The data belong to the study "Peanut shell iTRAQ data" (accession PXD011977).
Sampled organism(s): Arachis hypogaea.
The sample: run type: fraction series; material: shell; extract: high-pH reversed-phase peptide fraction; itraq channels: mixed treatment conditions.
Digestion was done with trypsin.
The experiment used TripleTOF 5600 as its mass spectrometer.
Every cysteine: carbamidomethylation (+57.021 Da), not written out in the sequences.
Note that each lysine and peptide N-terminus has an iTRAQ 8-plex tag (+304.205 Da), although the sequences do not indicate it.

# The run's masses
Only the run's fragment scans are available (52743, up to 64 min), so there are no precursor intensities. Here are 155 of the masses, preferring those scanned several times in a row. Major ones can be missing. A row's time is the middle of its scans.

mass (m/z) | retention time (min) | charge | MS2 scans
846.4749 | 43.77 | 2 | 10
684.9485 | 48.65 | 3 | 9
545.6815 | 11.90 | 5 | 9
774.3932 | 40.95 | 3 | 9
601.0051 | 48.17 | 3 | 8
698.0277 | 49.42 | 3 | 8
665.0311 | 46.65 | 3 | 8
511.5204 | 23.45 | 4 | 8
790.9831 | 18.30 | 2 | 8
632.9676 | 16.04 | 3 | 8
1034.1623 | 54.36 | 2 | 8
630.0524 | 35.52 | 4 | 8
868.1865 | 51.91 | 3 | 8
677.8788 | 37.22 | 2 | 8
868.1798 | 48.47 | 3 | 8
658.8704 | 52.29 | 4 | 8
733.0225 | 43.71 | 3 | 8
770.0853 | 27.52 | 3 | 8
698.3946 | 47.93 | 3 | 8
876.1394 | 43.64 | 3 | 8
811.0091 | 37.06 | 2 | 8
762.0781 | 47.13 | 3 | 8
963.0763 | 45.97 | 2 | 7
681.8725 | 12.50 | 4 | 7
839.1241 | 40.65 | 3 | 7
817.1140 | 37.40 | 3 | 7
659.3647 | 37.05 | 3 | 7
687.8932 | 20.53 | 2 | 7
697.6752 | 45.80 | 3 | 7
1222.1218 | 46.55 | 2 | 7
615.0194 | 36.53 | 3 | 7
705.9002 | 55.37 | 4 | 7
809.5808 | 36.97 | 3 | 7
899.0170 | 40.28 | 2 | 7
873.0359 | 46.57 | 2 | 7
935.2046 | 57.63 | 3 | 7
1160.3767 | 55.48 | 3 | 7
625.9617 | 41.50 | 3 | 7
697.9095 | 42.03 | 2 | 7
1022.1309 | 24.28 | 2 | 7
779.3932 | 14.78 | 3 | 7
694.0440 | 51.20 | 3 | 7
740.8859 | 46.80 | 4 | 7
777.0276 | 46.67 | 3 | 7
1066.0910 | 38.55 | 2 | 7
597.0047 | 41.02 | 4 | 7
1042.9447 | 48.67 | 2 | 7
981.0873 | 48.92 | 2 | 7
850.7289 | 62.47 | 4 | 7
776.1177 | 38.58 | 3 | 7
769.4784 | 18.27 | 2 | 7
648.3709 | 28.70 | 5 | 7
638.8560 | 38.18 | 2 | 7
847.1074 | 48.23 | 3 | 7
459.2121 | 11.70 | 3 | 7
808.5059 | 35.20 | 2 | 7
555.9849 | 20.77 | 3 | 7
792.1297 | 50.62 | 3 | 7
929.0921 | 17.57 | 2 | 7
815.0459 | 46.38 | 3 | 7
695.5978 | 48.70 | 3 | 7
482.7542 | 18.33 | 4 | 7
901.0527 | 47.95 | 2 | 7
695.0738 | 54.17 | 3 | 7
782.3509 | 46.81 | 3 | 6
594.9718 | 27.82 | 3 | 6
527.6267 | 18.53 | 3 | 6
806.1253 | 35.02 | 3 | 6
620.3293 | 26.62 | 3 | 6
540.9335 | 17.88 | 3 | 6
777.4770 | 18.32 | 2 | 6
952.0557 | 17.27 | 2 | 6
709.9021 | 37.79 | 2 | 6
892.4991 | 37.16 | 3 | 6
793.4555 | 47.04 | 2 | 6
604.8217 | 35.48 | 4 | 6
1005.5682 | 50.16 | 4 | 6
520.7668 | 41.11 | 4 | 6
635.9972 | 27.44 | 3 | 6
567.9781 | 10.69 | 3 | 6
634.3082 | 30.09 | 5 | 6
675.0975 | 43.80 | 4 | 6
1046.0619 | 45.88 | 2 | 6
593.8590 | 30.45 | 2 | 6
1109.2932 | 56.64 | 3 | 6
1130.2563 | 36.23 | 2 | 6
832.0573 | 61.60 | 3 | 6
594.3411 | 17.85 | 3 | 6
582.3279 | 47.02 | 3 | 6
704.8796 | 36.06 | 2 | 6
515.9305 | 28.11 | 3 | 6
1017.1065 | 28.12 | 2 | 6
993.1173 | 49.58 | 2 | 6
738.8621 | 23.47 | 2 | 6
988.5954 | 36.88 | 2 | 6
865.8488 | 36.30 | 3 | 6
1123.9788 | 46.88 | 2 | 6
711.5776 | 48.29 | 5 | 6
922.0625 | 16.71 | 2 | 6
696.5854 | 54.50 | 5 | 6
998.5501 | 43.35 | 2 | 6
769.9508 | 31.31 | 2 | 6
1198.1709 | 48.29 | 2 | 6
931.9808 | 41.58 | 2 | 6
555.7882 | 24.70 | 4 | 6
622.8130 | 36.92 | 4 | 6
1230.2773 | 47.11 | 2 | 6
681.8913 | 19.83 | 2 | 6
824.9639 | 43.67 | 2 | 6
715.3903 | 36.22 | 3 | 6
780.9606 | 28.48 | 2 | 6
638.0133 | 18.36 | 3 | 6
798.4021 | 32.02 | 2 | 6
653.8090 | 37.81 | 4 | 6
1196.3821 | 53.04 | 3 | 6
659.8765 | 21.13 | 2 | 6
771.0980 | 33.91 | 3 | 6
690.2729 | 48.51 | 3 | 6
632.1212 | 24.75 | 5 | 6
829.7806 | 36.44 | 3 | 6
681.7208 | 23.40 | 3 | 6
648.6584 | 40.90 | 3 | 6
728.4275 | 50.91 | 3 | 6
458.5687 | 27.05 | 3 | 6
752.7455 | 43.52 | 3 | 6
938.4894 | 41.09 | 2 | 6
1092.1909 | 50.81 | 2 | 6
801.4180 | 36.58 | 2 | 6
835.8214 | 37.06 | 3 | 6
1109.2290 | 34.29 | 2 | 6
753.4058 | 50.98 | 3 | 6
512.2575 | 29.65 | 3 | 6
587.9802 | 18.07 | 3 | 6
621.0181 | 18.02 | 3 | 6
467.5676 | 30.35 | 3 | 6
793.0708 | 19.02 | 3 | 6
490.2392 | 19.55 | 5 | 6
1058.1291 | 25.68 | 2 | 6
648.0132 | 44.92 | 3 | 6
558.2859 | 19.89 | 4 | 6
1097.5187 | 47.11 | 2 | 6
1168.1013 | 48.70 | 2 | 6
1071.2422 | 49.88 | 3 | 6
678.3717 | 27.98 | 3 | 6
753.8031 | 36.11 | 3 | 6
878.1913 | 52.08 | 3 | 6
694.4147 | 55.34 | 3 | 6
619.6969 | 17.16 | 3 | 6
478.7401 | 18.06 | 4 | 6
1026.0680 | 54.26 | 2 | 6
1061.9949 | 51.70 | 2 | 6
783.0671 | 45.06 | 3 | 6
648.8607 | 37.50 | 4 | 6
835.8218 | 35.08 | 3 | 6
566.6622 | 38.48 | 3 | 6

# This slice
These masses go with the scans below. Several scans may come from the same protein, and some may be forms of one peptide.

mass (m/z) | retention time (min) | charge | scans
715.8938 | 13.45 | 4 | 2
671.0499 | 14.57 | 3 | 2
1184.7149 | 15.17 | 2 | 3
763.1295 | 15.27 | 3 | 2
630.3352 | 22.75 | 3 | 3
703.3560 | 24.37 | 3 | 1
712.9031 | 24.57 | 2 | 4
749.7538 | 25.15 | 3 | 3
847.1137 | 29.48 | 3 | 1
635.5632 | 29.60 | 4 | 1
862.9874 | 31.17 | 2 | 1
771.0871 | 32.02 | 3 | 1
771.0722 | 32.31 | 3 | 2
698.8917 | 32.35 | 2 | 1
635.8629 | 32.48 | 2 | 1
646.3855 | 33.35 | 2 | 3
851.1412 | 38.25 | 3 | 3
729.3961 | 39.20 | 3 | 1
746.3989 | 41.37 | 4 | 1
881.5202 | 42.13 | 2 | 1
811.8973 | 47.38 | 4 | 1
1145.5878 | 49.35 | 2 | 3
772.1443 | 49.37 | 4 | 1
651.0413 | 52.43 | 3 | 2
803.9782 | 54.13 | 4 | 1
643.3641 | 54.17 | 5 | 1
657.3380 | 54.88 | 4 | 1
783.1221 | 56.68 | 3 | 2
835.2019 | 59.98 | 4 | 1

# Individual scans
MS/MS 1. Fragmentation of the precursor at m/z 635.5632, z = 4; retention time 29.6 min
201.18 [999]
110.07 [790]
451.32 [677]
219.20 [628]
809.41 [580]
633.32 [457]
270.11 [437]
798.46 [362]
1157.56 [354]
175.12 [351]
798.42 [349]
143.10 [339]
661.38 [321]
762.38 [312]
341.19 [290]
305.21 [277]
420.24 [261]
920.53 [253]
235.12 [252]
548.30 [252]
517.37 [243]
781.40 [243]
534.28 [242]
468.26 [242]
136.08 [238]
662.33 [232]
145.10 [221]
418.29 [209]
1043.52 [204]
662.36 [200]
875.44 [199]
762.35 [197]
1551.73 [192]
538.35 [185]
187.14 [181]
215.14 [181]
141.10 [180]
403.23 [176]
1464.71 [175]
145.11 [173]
Candidates:
#1 ENLHHIWDDSIIETEVER (high)
Peak labels:
175.12	y1
403.23	y3
633.32	y5
762.35	y6
875.44	y7
548.30	b2
661.38	b3
798.46	b4
468.26	b5 2+
1464.71	b9
1551.73	b10
781.40	b4-NH3
110.07	imm. H

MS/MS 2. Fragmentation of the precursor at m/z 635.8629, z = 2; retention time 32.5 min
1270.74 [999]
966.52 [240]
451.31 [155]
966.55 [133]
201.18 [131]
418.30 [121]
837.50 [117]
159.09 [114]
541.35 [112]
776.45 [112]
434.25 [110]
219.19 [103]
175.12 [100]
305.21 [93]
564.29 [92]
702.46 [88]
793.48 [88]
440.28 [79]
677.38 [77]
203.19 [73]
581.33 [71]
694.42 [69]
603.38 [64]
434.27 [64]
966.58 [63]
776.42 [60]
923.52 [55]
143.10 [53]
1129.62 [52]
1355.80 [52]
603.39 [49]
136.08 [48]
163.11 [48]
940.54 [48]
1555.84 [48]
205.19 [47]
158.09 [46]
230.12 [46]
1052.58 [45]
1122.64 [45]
Candidates:
#1 EFIVFVGR (fairly high)
Peak labels:
175.12	y1
837.50	y7
581.33	b2
694.42	b3
793.48	b4
940.54	b5
158.09	y1-NH3
305.21	intact tag

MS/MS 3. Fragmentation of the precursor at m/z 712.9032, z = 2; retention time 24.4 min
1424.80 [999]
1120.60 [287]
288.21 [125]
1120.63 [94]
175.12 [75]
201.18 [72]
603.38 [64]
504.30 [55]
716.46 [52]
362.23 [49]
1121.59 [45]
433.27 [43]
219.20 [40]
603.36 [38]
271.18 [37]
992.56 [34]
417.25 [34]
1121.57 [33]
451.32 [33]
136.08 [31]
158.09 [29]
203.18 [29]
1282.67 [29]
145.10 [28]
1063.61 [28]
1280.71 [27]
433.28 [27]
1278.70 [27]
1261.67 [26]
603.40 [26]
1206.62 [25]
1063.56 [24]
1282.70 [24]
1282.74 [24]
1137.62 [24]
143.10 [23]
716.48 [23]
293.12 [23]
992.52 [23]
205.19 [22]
Candidates:
#1 GAAVIYEEIR (high)
Peak labels:
175.12	y1
288.21	y2
417.25	y3
992.56	y8
1063.56	y9
362.23	b1
433.27	b2
504.30	b3
603.38	b4
716.46	b5
1137.62	b8
158.09	y1-NH3
271.18	y2-NH3
1424.80	p
136.08	imm. Y

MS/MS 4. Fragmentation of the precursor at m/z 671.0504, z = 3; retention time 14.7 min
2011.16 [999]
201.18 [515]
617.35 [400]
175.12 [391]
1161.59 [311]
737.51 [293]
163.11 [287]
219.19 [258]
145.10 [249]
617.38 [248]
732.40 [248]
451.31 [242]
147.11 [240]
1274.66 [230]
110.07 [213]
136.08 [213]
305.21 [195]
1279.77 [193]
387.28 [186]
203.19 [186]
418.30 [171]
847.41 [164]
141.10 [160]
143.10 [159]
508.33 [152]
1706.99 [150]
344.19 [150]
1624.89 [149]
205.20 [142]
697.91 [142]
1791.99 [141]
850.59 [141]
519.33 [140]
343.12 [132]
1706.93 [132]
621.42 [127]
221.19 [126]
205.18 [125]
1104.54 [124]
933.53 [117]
Candidates:
#1 KLGGTVDDTELVR (high)
Peak labels:
175.12	y1
732.40	y6
847.41	y7
1104.54	y10
1161.59	y11
1274.66	y12
737.51	b1
850.59	b2
1279.77	b7
697.91	b8 2+
1624.89	b10
2011.16	p
305.21	intact tag

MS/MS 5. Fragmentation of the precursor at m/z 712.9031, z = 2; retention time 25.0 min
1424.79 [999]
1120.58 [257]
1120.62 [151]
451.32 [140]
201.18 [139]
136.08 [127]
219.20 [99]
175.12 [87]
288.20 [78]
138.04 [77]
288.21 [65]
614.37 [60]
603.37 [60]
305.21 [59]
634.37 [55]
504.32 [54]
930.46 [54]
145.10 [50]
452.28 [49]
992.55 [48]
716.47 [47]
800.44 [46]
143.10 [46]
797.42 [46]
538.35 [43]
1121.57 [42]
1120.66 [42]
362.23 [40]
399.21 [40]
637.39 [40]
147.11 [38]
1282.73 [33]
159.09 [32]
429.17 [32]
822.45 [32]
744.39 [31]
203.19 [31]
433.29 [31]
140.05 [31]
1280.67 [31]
Same precursor as scan 3. Shared peaks include that scan's b1, b4, b5, y1, y2 and y8.
Candidates:
#1 GAAVIYEEIR (fairly high)
Peak labels:
175.12	y1
288.20	y2
992.55	y8
362.23	b1
603.37	b4
716.47	b5
136.08	imm. Y

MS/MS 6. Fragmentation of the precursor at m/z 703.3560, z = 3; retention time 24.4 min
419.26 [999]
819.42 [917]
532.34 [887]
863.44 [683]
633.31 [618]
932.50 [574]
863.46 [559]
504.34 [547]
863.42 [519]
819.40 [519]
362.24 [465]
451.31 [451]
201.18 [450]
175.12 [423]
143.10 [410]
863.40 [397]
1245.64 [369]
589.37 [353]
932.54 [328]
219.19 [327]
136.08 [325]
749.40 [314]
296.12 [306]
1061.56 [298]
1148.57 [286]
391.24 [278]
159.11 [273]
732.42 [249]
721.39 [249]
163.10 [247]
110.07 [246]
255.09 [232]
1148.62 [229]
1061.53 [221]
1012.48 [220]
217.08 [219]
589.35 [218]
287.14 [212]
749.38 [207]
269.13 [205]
Candidates:
#1 GGIGCNPSELSVSELER (high)
Peak labels:
175.12	y1
633.31	y5
819.42	y7
932.50	y8
1061.56	y9
1148.57	y10
1245.64	y11
362.24	b1
419.26	b2
532.34	b3
589.37	b4
749.40	b5
863.44	b6
287.14	y2-NH3
504.34	a3

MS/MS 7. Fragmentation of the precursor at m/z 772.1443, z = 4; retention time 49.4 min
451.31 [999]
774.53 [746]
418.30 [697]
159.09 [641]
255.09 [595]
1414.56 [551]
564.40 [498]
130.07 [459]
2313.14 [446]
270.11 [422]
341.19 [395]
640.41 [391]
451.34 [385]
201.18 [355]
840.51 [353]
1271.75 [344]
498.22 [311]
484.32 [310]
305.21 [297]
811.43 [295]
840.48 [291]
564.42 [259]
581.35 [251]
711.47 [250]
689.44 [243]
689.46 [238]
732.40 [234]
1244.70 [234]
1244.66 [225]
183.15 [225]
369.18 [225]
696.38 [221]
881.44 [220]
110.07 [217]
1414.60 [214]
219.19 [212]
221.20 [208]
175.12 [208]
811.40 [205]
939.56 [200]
Candidates:
#1 IYDEDEDDDWTLPDGVEPLLK (fairly high)
Peak labels:
451.31	y1
564.40	y2
774.53	y4
1271.75	y9
418.30	b1
581.35	b2
696.38	b3
1414.56	b9
498.22	internal PDGVE
159.09	imm. W

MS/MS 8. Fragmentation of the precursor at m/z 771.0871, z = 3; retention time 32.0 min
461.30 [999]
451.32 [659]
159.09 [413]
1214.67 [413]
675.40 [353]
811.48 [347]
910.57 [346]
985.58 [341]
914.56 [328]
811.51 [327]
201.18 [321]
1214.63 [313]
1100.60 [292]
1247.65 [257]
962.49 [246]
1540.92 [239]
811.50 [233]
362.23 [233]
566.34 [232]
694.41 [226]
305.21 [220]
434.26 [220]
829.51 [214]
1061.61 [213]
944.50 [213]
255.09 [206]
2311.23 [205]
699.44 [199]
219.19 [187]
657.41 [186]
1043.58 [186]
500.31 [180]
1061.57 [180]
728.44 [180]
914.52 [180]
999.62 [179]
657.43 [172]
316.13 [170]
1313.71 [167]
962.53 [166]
Candidates:
#1 EQIGETVWELQQDK (high)
Peak labels:
451.32	y1
566.34	y2
694.41	y3
434.26	b1
675.40	b3
962.53	b6
1061.57	b7
1247.65	b8
944.50	b6-H2O
1043.58	b7-H2O
2311.23	p
159.09	imm. W
305.21	intact tag

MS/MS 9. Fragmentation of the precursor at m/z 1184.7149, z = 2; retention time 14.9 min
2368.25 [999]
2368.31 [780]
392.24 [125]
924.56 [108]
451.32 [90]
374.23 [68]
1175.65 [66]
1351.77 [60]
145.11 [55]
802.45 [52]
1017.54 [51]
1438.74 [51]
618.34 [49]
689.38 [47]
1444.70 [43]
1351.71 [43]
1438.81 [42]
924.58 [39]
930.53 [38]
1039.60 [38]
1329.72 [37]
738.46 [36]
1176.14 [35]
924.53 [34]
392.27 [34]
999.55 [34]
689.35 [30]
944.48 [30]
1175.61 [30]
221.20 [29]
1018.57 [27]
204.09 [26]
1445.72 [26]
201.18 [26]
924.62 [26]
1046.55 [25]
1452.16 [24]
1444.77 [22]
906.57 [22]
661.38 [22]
Candidates: unknown

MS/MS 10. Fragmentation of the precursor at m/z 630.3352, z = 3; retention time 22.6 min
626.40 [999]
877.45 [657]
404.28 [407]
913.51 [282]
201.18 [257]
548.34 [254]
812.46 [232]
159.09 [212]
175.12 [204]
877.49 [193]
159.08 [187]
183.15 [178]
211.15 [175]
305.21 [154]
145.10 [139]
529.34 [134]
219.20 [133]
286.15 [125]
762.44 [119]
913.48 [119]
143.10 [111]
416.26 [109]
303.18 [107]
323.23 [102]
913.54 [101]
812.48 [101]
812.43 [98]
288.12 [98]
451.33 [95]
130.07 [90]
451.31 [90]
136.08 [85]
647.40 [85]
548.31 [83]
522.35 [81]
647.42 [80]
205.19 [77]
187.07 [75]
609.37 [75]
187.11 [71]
Candidates:
#1 VSGVDDVTGEPLIQR (high)
Peak labels:
175.12	y1
303.18	y2
416.26	y3
529.34	y4
626.40	y5
812.46	y7
913.51	y8
404.28	b1
548.34	b3
647.40	b4
762.44	b5
877.45	b6
286.15	y2-NH3
609.37	y5-NH3
183.15	internal PL-CO
187.07	internal GE
211.15	internal PL
288.12	internal TGE

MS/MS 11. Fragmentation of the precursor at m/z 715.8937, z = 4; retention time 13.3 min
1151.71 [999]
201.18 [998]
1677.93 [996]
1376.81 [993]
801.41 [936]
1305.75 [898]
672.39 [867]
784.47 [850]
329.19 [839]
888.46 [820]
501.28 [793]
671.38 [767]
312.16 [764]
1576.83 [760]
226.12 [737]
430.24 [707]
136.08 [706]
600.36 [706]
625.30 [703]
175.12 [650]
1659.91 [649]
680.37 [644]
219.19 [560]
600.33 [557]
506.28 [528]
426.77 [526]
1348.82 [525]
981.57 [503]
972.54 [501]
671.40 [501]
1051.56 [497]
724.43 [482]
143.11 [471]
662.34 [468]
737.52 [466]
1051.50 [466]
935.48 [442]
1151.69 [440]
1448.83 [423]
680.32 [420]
Candidates:
#1 KN[Deamidated]EVAPGAAETPNTSLAVATPGR (high)
Peak labels:
175.12	y1
329.19	y3
430.24	y4
501.28	y5
671.38	y7
784.47	y8
972.54	y10
737.52	b1
426.77	b2 2+
981.57	b3
1151.69	b5
1305.75	b7
1376.81	b8
724.43	b9 2+
1677.93	b11
312.16	y3-NH3
1659.91	b11-H2O

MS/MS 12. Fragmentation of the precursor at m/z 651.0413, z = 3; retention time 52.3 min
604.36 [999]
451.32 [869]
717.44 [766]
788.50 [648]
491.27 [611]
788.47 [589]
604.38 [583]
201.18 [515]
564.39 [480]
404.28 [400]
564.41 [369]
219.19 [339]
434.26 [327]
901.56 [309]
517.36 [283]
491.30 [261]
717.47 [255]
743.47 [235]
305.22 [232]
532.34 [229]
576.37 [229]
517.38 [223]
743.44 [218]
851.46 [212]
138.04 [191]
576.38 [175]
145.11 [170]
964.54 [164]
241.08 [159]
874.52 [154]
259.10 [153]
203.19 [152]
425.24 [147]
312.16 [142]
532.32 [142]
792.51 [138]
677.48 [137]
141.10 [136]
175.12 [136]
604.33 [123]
Candidates:
#1 EGLIALEEDLLK (high)
Peak labels:
451.32	y1
564.41	y2
677.48	y3
792.51	y4
434.26	b1
491.27	b2
604.36	b3
717.44	b4
788.47	b5
901.56	b6
576.37	a3

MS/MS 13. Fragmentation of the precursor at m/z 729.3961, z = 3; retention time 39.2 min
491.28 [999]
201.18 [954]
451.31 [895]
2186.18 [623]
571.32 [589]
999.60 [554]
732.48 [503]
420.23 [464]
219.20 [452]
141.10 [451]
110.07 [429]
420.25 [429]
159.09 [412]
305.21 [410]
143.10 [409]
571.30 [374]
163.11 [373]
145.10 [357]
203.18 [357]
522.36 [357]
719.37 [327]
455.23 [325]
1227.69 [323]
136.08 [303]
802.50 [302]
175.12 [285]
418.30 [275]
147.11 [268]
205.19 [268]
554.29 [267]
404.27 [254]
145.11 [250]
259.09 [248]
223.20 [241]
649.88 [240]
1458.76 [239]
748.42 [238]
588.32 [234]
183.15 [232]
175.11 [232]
Candidates:
#1 KFDVEAWMPGLER (fairly high)
Peak labels:
571.32	y5
999.60	b3
649.88	b6 2+
554.29	y5-NH3
2186.18	p
159.09	imm. W
305.21	intact tag

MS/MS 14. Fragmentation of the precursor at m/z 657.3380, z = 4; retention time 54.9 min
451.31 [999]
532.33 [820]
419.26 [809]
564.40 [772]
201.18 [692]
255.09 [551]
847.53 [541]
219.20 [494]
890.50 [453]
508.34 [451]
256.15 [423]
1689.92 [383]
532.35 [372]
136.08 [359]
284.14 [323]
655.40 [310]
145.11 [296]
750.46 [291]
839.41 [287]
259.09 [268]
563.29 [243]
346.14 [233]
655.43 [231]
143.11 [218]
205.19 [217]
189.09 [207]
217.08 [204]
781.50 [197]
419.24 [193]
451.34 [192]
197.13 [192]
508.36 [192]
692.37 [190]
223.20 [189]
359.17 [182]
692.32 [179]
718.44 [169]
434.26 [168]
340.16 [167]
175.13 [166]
Candidates:
#1 NLPFNITSEEMYDIFGK (fairly high)
Peak labels:
451.31	y1
508.34	y2
655.40	y3
419.26	b1
532.33	b2
890.50	b5
359.17	internal PFN
136.08	imm. Y

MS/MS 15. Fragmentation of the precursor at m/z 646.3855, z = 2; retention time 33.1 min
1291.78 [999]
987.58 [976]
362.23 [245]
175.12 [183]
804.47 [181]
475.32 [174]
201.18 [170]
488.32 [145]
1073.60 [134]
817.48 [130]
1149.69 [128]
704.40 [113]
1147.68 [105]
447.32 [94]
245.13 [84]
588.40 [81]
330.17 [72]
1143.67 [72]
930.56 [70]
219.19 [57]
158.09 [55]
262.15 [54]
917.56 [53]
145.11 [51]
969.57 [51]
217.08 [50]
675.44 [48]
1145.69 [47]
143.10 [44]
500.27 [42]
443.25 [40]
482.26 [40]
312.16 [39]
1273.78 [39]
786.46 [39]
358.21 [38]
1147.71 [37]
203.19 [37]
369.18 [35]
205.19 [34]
Candidates:
#1 GLISEIISR (high)
Peak labels:
175.12	y1
262.15	y2
488.32	y4
704.40	y6
817.48	y7
930.56	y8
362.23	b1
475.32	b2
588.40	b3
675.44	b4
804.47	b5
917.56	b6
158.09	y1-NH3
245.13	y2-NH3
358.21	y3-NH3
786.46	b5-H2O
447.32	a2
312.16	internal ISE-H2O
330.17	internal ISE
443.25	internal LISE

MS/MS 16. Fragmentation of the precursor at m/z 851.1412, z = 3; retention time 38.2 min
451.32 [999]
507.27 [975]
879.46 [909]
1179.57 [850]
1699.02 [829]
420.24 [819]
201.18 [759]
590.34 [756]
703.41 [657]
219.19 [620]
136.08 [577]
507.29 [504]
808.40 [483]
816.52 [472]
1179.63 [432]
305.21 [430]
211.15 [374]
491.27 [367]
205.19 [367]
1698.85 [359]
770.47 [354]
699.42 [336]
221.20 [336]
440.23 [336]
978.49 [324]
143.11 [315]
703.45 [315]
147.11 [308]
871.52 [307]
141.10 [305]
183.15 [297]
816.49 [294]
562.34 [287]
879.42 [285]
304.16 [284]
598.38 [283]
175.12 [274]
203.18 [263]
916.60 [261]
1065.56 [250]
Candidates:
#1 SDPFGAVSNPLYQTATFK (high)
Peak labels:
451.32	y1
598.38	y2
699.42	y3
770.47	y4
871.52	y5
507.27	b2
808.40	b5
879.46	b6
1065.56	b8
136.08	imm. Y
305.21	intact tag

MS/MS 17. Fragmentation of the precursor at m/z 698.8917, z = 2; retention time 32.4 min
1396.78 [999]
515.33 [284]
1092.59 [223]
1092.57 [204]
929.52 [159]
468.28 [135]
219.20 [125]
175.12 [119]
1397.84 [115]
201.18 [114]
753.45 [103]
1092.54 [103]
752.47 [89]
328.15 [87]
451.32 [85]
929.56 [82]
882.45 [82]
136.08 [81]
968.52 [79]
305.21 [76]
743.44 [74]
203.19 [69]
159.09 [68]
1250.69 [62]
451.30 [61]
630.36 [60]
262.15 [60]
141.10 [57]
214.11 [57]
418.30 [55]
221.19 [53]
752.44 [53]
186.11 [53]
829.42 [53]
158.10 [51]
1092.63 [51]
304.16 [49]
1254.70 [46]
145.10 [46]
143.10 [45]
Candidates:
#1 YWIDVQLR (high)
Peak labels:
175.12	y1
515.33	y4
630.36	y5
743.44	y6
929.52	y7
468.28	b1
882.45	b4
158.10	y1-NH3
1092.57	b6-NH3
1396.78	p

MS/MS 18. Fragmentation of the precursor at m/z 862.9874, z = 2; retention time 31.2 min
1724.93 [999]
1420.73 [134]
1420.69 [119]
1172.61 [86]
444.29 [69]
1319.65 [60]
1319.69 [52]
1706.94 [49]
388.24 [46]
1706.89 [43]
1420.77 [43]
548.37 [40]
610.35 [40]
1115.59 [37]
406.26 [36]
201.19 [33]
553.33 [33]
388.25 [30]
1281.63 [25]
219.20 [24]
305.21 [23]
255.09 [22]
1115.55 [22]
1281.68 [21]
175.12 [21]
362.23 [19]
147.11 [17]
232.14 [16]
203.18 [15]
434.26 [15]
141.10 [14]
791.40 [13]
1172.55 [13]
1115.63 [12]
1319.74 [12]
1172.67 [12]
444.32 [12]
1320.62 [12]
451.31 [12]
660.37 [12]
Candidates:
#1 TFGPVQMTDIVGR (high)
Peak labels:
175.12	y1
232.14	y2
444.29	y4
660.37	y6
791.40	y7
1115.59	y10
1172.61	y11
1319.69	y12
406.26	b1
553.33	b2
610.35	b3
1281.63	b9
1724.93	p
305.21	intact tag

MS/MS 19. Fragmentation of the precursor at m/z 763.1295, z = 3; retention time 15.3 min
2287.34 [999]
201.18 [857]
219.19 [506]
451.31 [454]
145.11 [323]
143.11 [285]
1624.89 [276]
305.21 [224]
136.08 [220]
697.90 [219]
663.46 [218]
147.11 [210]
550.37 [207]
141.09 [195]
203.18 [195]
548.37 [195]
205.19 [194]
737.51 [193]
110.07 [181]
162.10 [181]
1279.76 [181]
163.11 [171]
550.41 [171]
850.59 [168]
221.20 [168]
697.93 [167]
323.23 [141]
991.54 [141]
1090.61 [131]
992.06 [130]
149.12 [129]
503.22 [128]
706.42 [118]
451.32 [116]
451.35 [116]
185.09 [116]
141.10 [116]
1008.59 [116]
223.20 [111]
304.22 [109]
Candidates:
#1 KLGGTVDDTELVK (high)
Peak labels:
451.32	y1
663.46	y3
1008.59	y6
737.51	b1
850.59	b2
1279.76	b7
697.90	b8 2+
1624.89	b10
2287.34	p
305.21	intact tag

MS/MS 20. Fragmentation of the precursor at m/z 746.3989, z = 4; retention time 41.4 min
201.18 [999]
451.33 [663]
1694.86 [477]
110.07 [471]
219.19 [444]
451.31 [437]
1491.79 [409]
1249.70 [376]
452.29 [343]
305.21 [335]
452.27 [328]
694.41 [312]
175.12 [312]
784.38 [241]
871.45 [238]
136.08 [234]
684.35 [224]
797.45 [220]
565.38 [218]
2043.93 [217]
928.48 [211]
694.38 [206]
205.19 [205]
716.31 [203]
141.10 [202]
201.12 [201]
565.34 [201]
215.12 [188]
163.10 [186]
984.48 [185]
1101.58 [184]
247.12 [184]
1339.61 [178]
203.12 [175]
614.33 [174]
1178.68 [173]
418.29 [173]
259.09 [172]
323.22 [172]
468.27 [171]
Candidates:
#1 FIEPHIHAMAENFSDVEFIK (fairly high)
Peak labels:
451.33	y1
452.29	b1
694.41	b3
1178.68	b7
1249.70	b8
1694.86	b12
1491.79	p 2+
110.07	imm. H

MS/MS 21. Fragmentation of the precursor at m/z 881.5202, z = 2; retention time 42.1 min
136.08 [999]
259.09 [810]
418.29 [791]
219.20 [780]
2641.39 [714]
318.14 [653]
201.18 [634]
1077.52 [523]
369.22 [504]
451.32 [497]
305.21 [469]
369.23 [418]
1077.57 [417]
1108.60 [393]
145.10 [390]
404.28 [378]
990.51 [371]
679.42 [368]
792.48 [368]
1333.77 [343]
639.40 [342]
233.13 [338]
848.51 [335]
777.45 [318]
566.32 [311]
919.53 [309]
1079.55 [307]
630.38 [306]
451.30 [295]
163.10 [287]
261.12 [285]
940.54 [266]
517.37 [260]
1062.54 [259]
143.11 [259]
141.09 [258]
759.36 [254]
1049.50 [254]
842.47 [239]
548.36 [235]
Candidates: unassigned

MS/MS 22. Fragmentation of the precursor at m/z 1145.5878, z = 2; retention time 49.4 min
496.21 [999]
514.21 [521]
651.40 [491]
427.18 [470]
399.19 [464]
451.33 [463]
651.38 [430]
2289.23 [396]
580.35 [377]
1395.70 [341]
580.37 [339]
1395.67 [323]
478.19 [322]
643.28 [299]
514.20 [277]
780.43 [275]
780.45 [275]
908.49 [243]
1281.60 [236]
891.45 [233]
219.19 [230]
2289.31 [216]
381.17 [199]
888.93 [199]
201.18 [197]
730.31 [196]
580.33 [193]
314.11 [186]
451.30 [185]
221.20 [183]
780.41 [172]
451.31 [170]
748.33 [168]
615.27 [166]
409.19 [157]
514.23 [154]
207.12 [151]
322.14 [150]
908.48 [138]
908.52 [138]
Candidates: no peptide assigned

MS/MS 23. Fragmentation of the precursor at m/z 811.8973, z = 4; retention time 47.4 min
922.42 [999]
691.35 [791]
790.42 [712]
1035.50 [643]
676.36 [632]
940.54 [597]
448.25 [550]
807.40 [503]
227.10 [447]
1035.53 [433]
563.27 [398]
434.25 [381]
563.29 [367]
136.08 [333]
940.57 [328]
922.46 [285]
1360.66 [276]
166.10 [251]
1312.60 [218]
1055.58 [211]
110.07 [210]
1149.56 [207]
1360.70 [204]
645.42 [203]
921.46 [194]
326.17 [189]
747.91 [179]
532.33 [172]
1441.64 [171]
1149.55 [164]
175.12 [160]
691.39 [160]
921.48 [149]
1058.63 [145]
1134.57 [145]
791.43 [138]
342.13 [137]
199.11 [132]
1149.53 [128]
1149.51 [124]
Candidates:
#1 EQEVMNNYEVQTDPEVLDMLDTATR (high)
Peak labels:
175.12	y1
448.25	y4
563.27	y5
676.36	y6
807.40	y7
922.42	y8
1134.57	y10
1360.66	y12
434.25	b1
691.35	b3
790.42	b4
921.46	b5
1035.50	b6
1149.55	b7
1312.60	b8
1441.64	b9
136.08	imm. Y

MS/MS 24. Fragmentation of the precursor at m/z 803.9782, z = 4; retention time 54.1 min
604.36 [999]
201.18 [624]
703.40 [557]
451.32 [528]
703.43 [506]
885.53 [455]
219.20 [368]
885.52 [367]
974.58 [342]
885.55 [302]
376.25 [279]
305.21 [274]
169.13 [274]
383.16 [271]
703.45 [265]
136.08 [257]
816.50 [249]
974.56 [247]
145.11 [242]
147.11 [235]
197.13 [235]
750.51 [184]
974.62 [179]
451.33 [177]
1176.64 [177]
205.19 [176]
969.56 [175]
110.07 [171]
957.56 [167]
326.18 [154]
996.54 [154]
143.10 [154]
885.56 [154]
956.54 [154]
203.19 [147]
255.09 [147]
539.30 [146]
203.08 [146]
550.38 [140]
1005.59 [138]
Candidates:
#1 ALDVLSAMAVPVELSDKDSLVK (fairly high)
Peak labels:
451.32	y1
550.38	y2
750.51	y4
969.56	y12 2+
376.25	b1
604.36	b3
703.43	b4
974.58	b7
1176.64	b9
885.53	b6-H2O
305.21	intact tag

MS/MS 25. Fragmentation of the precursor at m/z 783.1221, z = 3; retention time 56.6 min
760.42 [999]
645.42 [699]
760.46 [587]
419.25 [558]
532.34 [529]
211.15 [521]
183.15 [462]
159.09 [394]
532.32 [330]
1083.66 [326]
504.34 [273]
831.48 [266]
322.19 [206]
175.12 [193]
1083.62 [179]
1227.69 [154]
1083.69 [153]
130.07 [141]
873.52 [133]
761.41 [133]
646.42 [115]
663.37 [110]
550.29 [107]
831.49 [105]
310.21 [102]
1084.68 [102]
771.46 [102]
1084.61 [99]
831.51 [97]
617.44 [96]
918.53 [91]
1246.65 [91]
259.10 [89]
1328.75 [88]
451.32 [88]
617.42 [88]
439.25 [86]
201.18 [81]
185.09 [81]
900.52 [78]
Candidates:
#1 NLLWSTTGSPLIPLVEFR (high)
Peak labels:
175.12	y1
322.19	y2
550.29	y4
663.37	y5
760.42	y6
873.52	y7
1083.66	y9
1227.69	y11
1328.75	y12
419.25	b1
532.34	b2
645.42	b3
831.49	b4
918.53	b5
900.52	b5-H2O
1246.65	b9-H2O
504.34	a2
617.44	a3
185.09	internal SP
211.15	internal PL
310.21	internal PLV
439.25	internal PLVE
159.09	imm. W

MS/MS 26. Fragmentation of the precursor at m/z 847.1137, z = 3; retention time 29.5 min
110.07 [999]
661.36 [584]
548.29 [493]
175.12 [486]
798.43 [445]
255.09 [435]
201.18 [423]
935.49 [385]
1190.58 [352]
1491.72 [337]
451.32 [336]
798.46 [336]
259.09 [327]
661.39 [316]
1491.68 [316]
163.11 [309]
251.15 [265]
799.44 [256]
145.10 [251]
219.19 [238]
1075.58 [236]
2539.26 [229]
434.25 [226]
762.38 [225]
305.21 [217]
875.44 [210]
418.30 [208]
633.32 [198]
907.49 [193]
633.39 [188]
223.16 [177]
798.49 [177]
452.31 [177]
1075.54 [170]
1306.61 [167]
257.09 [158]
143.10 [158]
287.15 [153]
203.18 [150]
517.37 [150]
The same neutral mass as scan 1, at another charge and at about the same time. The peaks in common include that scan's b2, b3, y1, y5 and y7.
Candidates:
#1 ENLHHIWDDSIIETEVER (high)
Peak labels:
175.12	y1
633.32	y5
875.44	y7
1075.58	y9
1190.58	y10
1491.68	y12
434.25	b1
548.29	b2
661.39	b3
798.43	b4
935.49	b5
633.39	a3
907.49	a5
2539.26	p
251.15	internal LH
110.07	imm. H
305.21	intact tag

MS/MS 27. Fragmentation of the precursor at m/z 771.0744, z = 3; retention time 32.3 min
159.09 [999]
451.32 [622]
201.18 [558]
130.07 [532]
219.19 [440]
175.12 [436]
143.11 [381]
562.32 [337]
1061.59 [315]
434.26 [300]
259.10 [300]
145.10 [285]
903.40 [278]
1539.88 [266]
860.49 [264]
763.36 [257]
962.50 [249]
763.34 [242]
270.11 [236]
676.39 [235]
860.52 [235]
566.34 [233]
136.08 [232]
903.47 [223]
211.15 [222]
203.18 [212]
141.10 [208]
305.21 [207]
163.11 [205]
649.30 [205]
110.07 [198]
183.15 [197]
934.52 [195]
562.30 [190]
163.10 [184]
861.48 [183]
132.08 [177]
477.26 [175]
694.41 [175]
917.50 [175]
The same precursor as scan 8 and at about the same time. Recurring here: that scan's b1, b7, y1, y2 and y3.
Candidates:
#1 EQIGETVWELQQDK (high)
Peak labels:
451.32	y1
566.34	y2
694.41	y3
434.26	b1
562.32	b2
861.48	b5
962.50	b6
1061.59	b7
676.39	y3-H2O
934.52	a6
159.09	imm. W

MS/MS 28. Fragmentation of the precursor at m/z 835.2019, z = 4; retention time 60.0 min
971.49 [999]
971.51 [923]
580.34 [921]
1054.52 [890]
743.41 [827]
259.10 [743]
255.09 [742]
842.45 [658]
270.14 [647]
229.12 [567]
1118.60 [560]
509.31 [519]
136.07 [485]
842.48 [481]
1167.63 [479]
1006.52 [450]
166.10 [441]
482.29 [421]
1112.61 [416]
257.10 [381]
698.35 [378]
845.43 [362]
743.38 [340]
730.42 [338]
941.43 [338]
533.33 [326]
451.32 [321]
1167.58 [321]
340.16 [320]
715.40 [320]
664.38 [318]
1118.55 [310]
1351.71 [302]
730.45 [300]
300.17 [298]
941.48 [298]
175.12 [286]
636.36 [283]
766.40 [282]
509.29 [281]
Candidates:
#1 GFAYVEFVEIDAVQNALLLNESELHGR (high)
Peak labels:
175.12	y1
482.29	y4
698.35	y6
941.43	y8
1054.52	y9
1167.63	y10
1351.71	y12
509.29	b2
580.34	b3
743.41	b4
842.48	b5
971.51	b6
1118.60	b7
229.12	internal VE
136.07	imm. Y

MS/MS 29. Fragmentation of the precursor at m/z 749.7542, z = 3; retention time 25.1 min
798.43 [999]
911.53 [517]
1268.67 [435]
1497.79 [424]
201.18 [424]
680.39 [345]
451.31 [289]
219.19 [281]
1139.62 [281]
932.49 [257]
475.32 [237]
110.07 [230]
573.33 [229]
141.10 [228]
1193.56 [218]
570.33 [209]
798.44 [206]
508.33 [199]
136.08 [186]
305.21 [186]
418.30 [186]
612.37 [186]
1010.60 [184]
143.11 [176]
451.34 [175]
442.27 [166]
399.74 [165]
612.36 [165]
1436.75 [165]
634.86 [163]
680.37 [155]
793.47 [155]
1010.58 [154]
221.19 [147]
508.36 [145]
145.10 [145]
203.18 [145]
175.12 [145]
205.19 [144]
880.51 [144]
Candidates:
#1 LGHADLVEEVSLGDGK (high)
Peak labels:
680.39	y4
793.47	y5
880.51	y6
418.30	b1
475.32	b2
612.37	b3
798.44	b5
911.53	b6
1010.58	b7
1139.62	b8
570.33	b8 2+
1268.67	b9
1436.75	b11-H2O
110.07	imm. H

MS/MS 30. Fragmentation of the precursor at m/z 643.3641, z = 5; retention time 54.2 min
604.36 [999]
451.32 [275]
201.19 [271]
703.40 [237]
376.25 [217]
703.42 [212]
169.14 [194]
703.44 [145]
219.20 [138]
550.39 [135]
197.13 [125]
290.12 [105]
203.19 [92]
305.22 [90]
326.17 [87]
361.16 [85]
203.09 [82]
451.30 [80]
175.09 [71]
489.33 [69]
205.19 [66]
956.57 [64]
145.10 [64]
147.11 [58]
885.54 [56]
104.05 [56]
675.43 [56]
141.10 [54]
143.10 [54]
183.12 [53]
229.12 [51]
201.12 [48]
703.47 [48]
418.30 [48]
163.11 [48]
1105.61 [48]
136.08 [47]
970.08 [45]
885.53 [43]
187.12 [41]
The same neutral mass as scan 24, in a different charge state and at about the same time. The peaks in common include scan 24's b1, b3, b4, y1 and y2.
Candidates:
#1 ALDVLSAMAVPVELSDKDSLVK (fairly high)
Peak labels:
451.32	y1
550.39	y2
376.25	b1
489.33	b2
604.36	b3
703.42	b4
1105.61	b8
885.54	b6-H2O
956.57	b7-H2O
201.12	internal LS
104.05	imm. M

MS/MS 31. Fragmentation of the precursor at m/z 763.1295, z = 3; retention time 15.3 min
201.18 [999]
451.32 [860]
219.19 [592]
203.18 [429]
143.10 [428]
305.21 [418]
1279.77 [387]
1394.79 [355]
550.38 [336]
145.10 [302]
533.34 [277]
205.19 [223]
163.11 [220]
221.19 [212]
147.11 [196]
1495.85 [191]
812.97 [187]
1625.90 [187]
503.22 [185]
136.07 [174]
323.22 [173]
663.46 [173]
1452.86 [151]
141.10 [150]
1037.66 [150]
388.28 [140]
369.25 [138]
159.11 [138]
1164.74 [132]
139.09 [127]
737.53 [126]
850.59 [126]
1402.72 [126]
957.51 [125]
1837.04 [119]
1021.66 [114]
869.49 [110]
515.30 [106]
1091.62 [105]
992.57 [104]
The same precursor as scan 19 and at about the same time. Recurring here: scan 19's b2, b7, y1 and y3.
Candidates:
#1 KLGGTVDDTELVK (high)
Peak labels:
451.32	y1
550.38	y2
663.46	y3
369.25	b1 2+
850.59	b2
533.34	b5 2+
1164.74	b6
1279.77	b7
1394.79	b8
1495.85	b9
812.97	b10 2+
869.49	b11 2+
1837.04	b12

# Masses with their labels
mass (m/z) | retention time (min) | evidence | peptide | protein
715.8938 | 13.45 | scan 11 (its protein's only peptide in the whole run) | KN[Deamidated]EVAPGAAETPNTSLAVATPGR | H15 domain-containing protein (A0A445D1U9) (rests on one peptide)
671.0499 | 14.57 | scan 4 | KLGGTVDDTELVR | T-complex protein 1 subunit delta (A0A444ZUB2)
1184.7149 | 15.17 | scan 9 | unassigned | -
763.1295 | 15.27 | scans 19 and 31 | KLGGTVDDTELVK | a variant or close relative of T-complex protein 1 subunit delta (A0A444ZUB2)
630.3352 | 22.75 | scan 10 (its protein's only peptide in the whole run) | VSGVDDVTGEPLIQR | adenylate kinase (A0A445ER63) (rests on one peptide)
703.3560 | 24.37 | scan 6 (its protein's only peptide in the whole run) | GGIGCNPSELSVSELER | GDH1 (rests on one peptide)
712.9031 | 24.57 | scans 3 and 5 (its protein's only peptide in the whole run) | GAAVIYEEIR | a variant or close relative of very-long-chain (3R)-3-hydroxyacyl-CoA dehydratase (A0A444Y6M9) (rests on one peptide)
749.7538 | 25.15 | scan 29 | LGHADLVEEVSLGDGK | T-complex protein 1 subunit delta (A0A444ZUB2)
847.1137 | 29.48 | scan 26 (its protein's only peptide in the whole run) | ENLHHIWDDSIIETEVER | Aspergillus nuclease S1 (A0A445D038) (rests on one peptide)
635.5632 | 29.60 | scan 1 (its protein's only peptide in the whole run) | ENLHHIWDDSIIETEVER | Aspergillus nuclease S1 (A0A445D038) (rests on one peptide)
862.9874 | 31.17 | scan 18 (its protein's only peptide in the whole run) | TFGPVQMTDIVGR | Peptidase S26 domain-containing protein (A0A445EFV3) (rests on one peptide)
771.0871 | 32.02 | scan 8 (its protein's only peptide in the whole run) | EQIGETVWELQQDK | non-specific serine/threonine protein kinase (A0A444Y0U7) (rests on one peptide)
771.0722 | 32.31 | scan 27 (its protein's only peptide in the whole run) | EQIGETVWELQQDK | non-specific serine/threonine protein kinase (A0A444Y0U7) (rests on one peptide)
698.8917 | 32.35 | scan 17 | YWIDVQLR | MPN domain-containing protein (A0A445CIN5)
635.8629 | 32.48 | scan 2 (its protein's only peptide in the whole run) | EFIVFVGR | Longin domain-containing protein (A0A445DY11) (rests on one peptide)
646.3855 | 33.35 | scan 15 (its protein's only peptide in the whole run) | GLISEIISR | Nucleoside diphosphate kinase (A0A444ZZK7) (rests on one peptide)
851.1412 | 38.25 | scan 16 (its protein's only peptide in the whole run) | SDPFGAVSNPLYQTATFK | Cystathionine beta-lyase, chloroplastic (A0A445CM19) (rests on one peptide)
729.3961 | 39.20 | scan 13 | KFDVEAWMPGLER | serine--tRNA ligase (A0A445D811)
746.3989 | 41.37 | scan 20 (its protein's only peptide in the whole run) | FIEPHIHAMAENFSDVEFIK | Thioredoxin domain-containing protein (A0A444ZQC8) (rests on one peptide)
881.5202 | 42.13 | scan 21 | unassigned | -
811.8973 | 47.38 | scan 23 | EQEVMNNYEVQTDPEVLDMLDTATR | UspA domain-containing protein (A0A445A9G8)
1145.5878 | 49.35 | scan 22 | unassigned | -
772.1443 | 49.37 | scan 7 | IYDEDEDDDWTLPDGVEPLLK | MPN domain-containing protein (A0A445CIN5)
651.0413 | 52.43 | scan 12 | EGLIALEEDLLK | serine--tRNA ligase (A0A445D811)
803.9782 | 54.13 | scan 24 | ALDVLSAMAVPVELSDKDSLVK | T-complex protein 1 subunit delta (A0A444ZUB2)
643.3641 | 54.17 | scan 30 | ALDVLSAMAVPVELSDKDSLVK | T-complex protein 1 subunit delta (A0A444ZUB2)
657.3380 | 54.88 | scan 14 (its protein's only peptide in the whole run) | NLPFNITSEEMYDIFGK | RRM domain-containing protein (A0A445C443) (rests on one peptide)
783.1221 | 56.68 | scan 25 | NLLWSTTGSPLIPLVEFR | UspA domain-containing protein (A0A445A9G8)
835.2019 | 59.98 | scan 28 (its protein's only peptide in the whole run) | GFAYVEFVEIDAVQNALLLNESELHGR | RRM domain-containing protein (A0A445BH67) (rests on one peptide)

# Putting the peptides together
- Scans 4, 19, 24, 29, 30 and 31: 4 peptides of T-complex protein 1 subunit delta (Ahy_B03g062418, A0A444ZUB2) or of its close relatives.
- Scans 7 and 17: 2 peptides of MPN domain-containing protein (Ahy_A07g037399, A0A445CIN5). These scans cover residues 390-410 and 1670-1677 of its 2346 residues.
- Scans 12 and 13: 2 peptides of serine--tRNA ligase (Ahy_A05g025282, A0A445D811). These scans cover residues 166-177 and 418-430 of its 523 residues.
- Scans 23 and 25: 2 peptides of UspA domain-containing protein (Ahy_B03g068313, A0A445A9G8). These scans cover residues 50-92 of its 164 residues.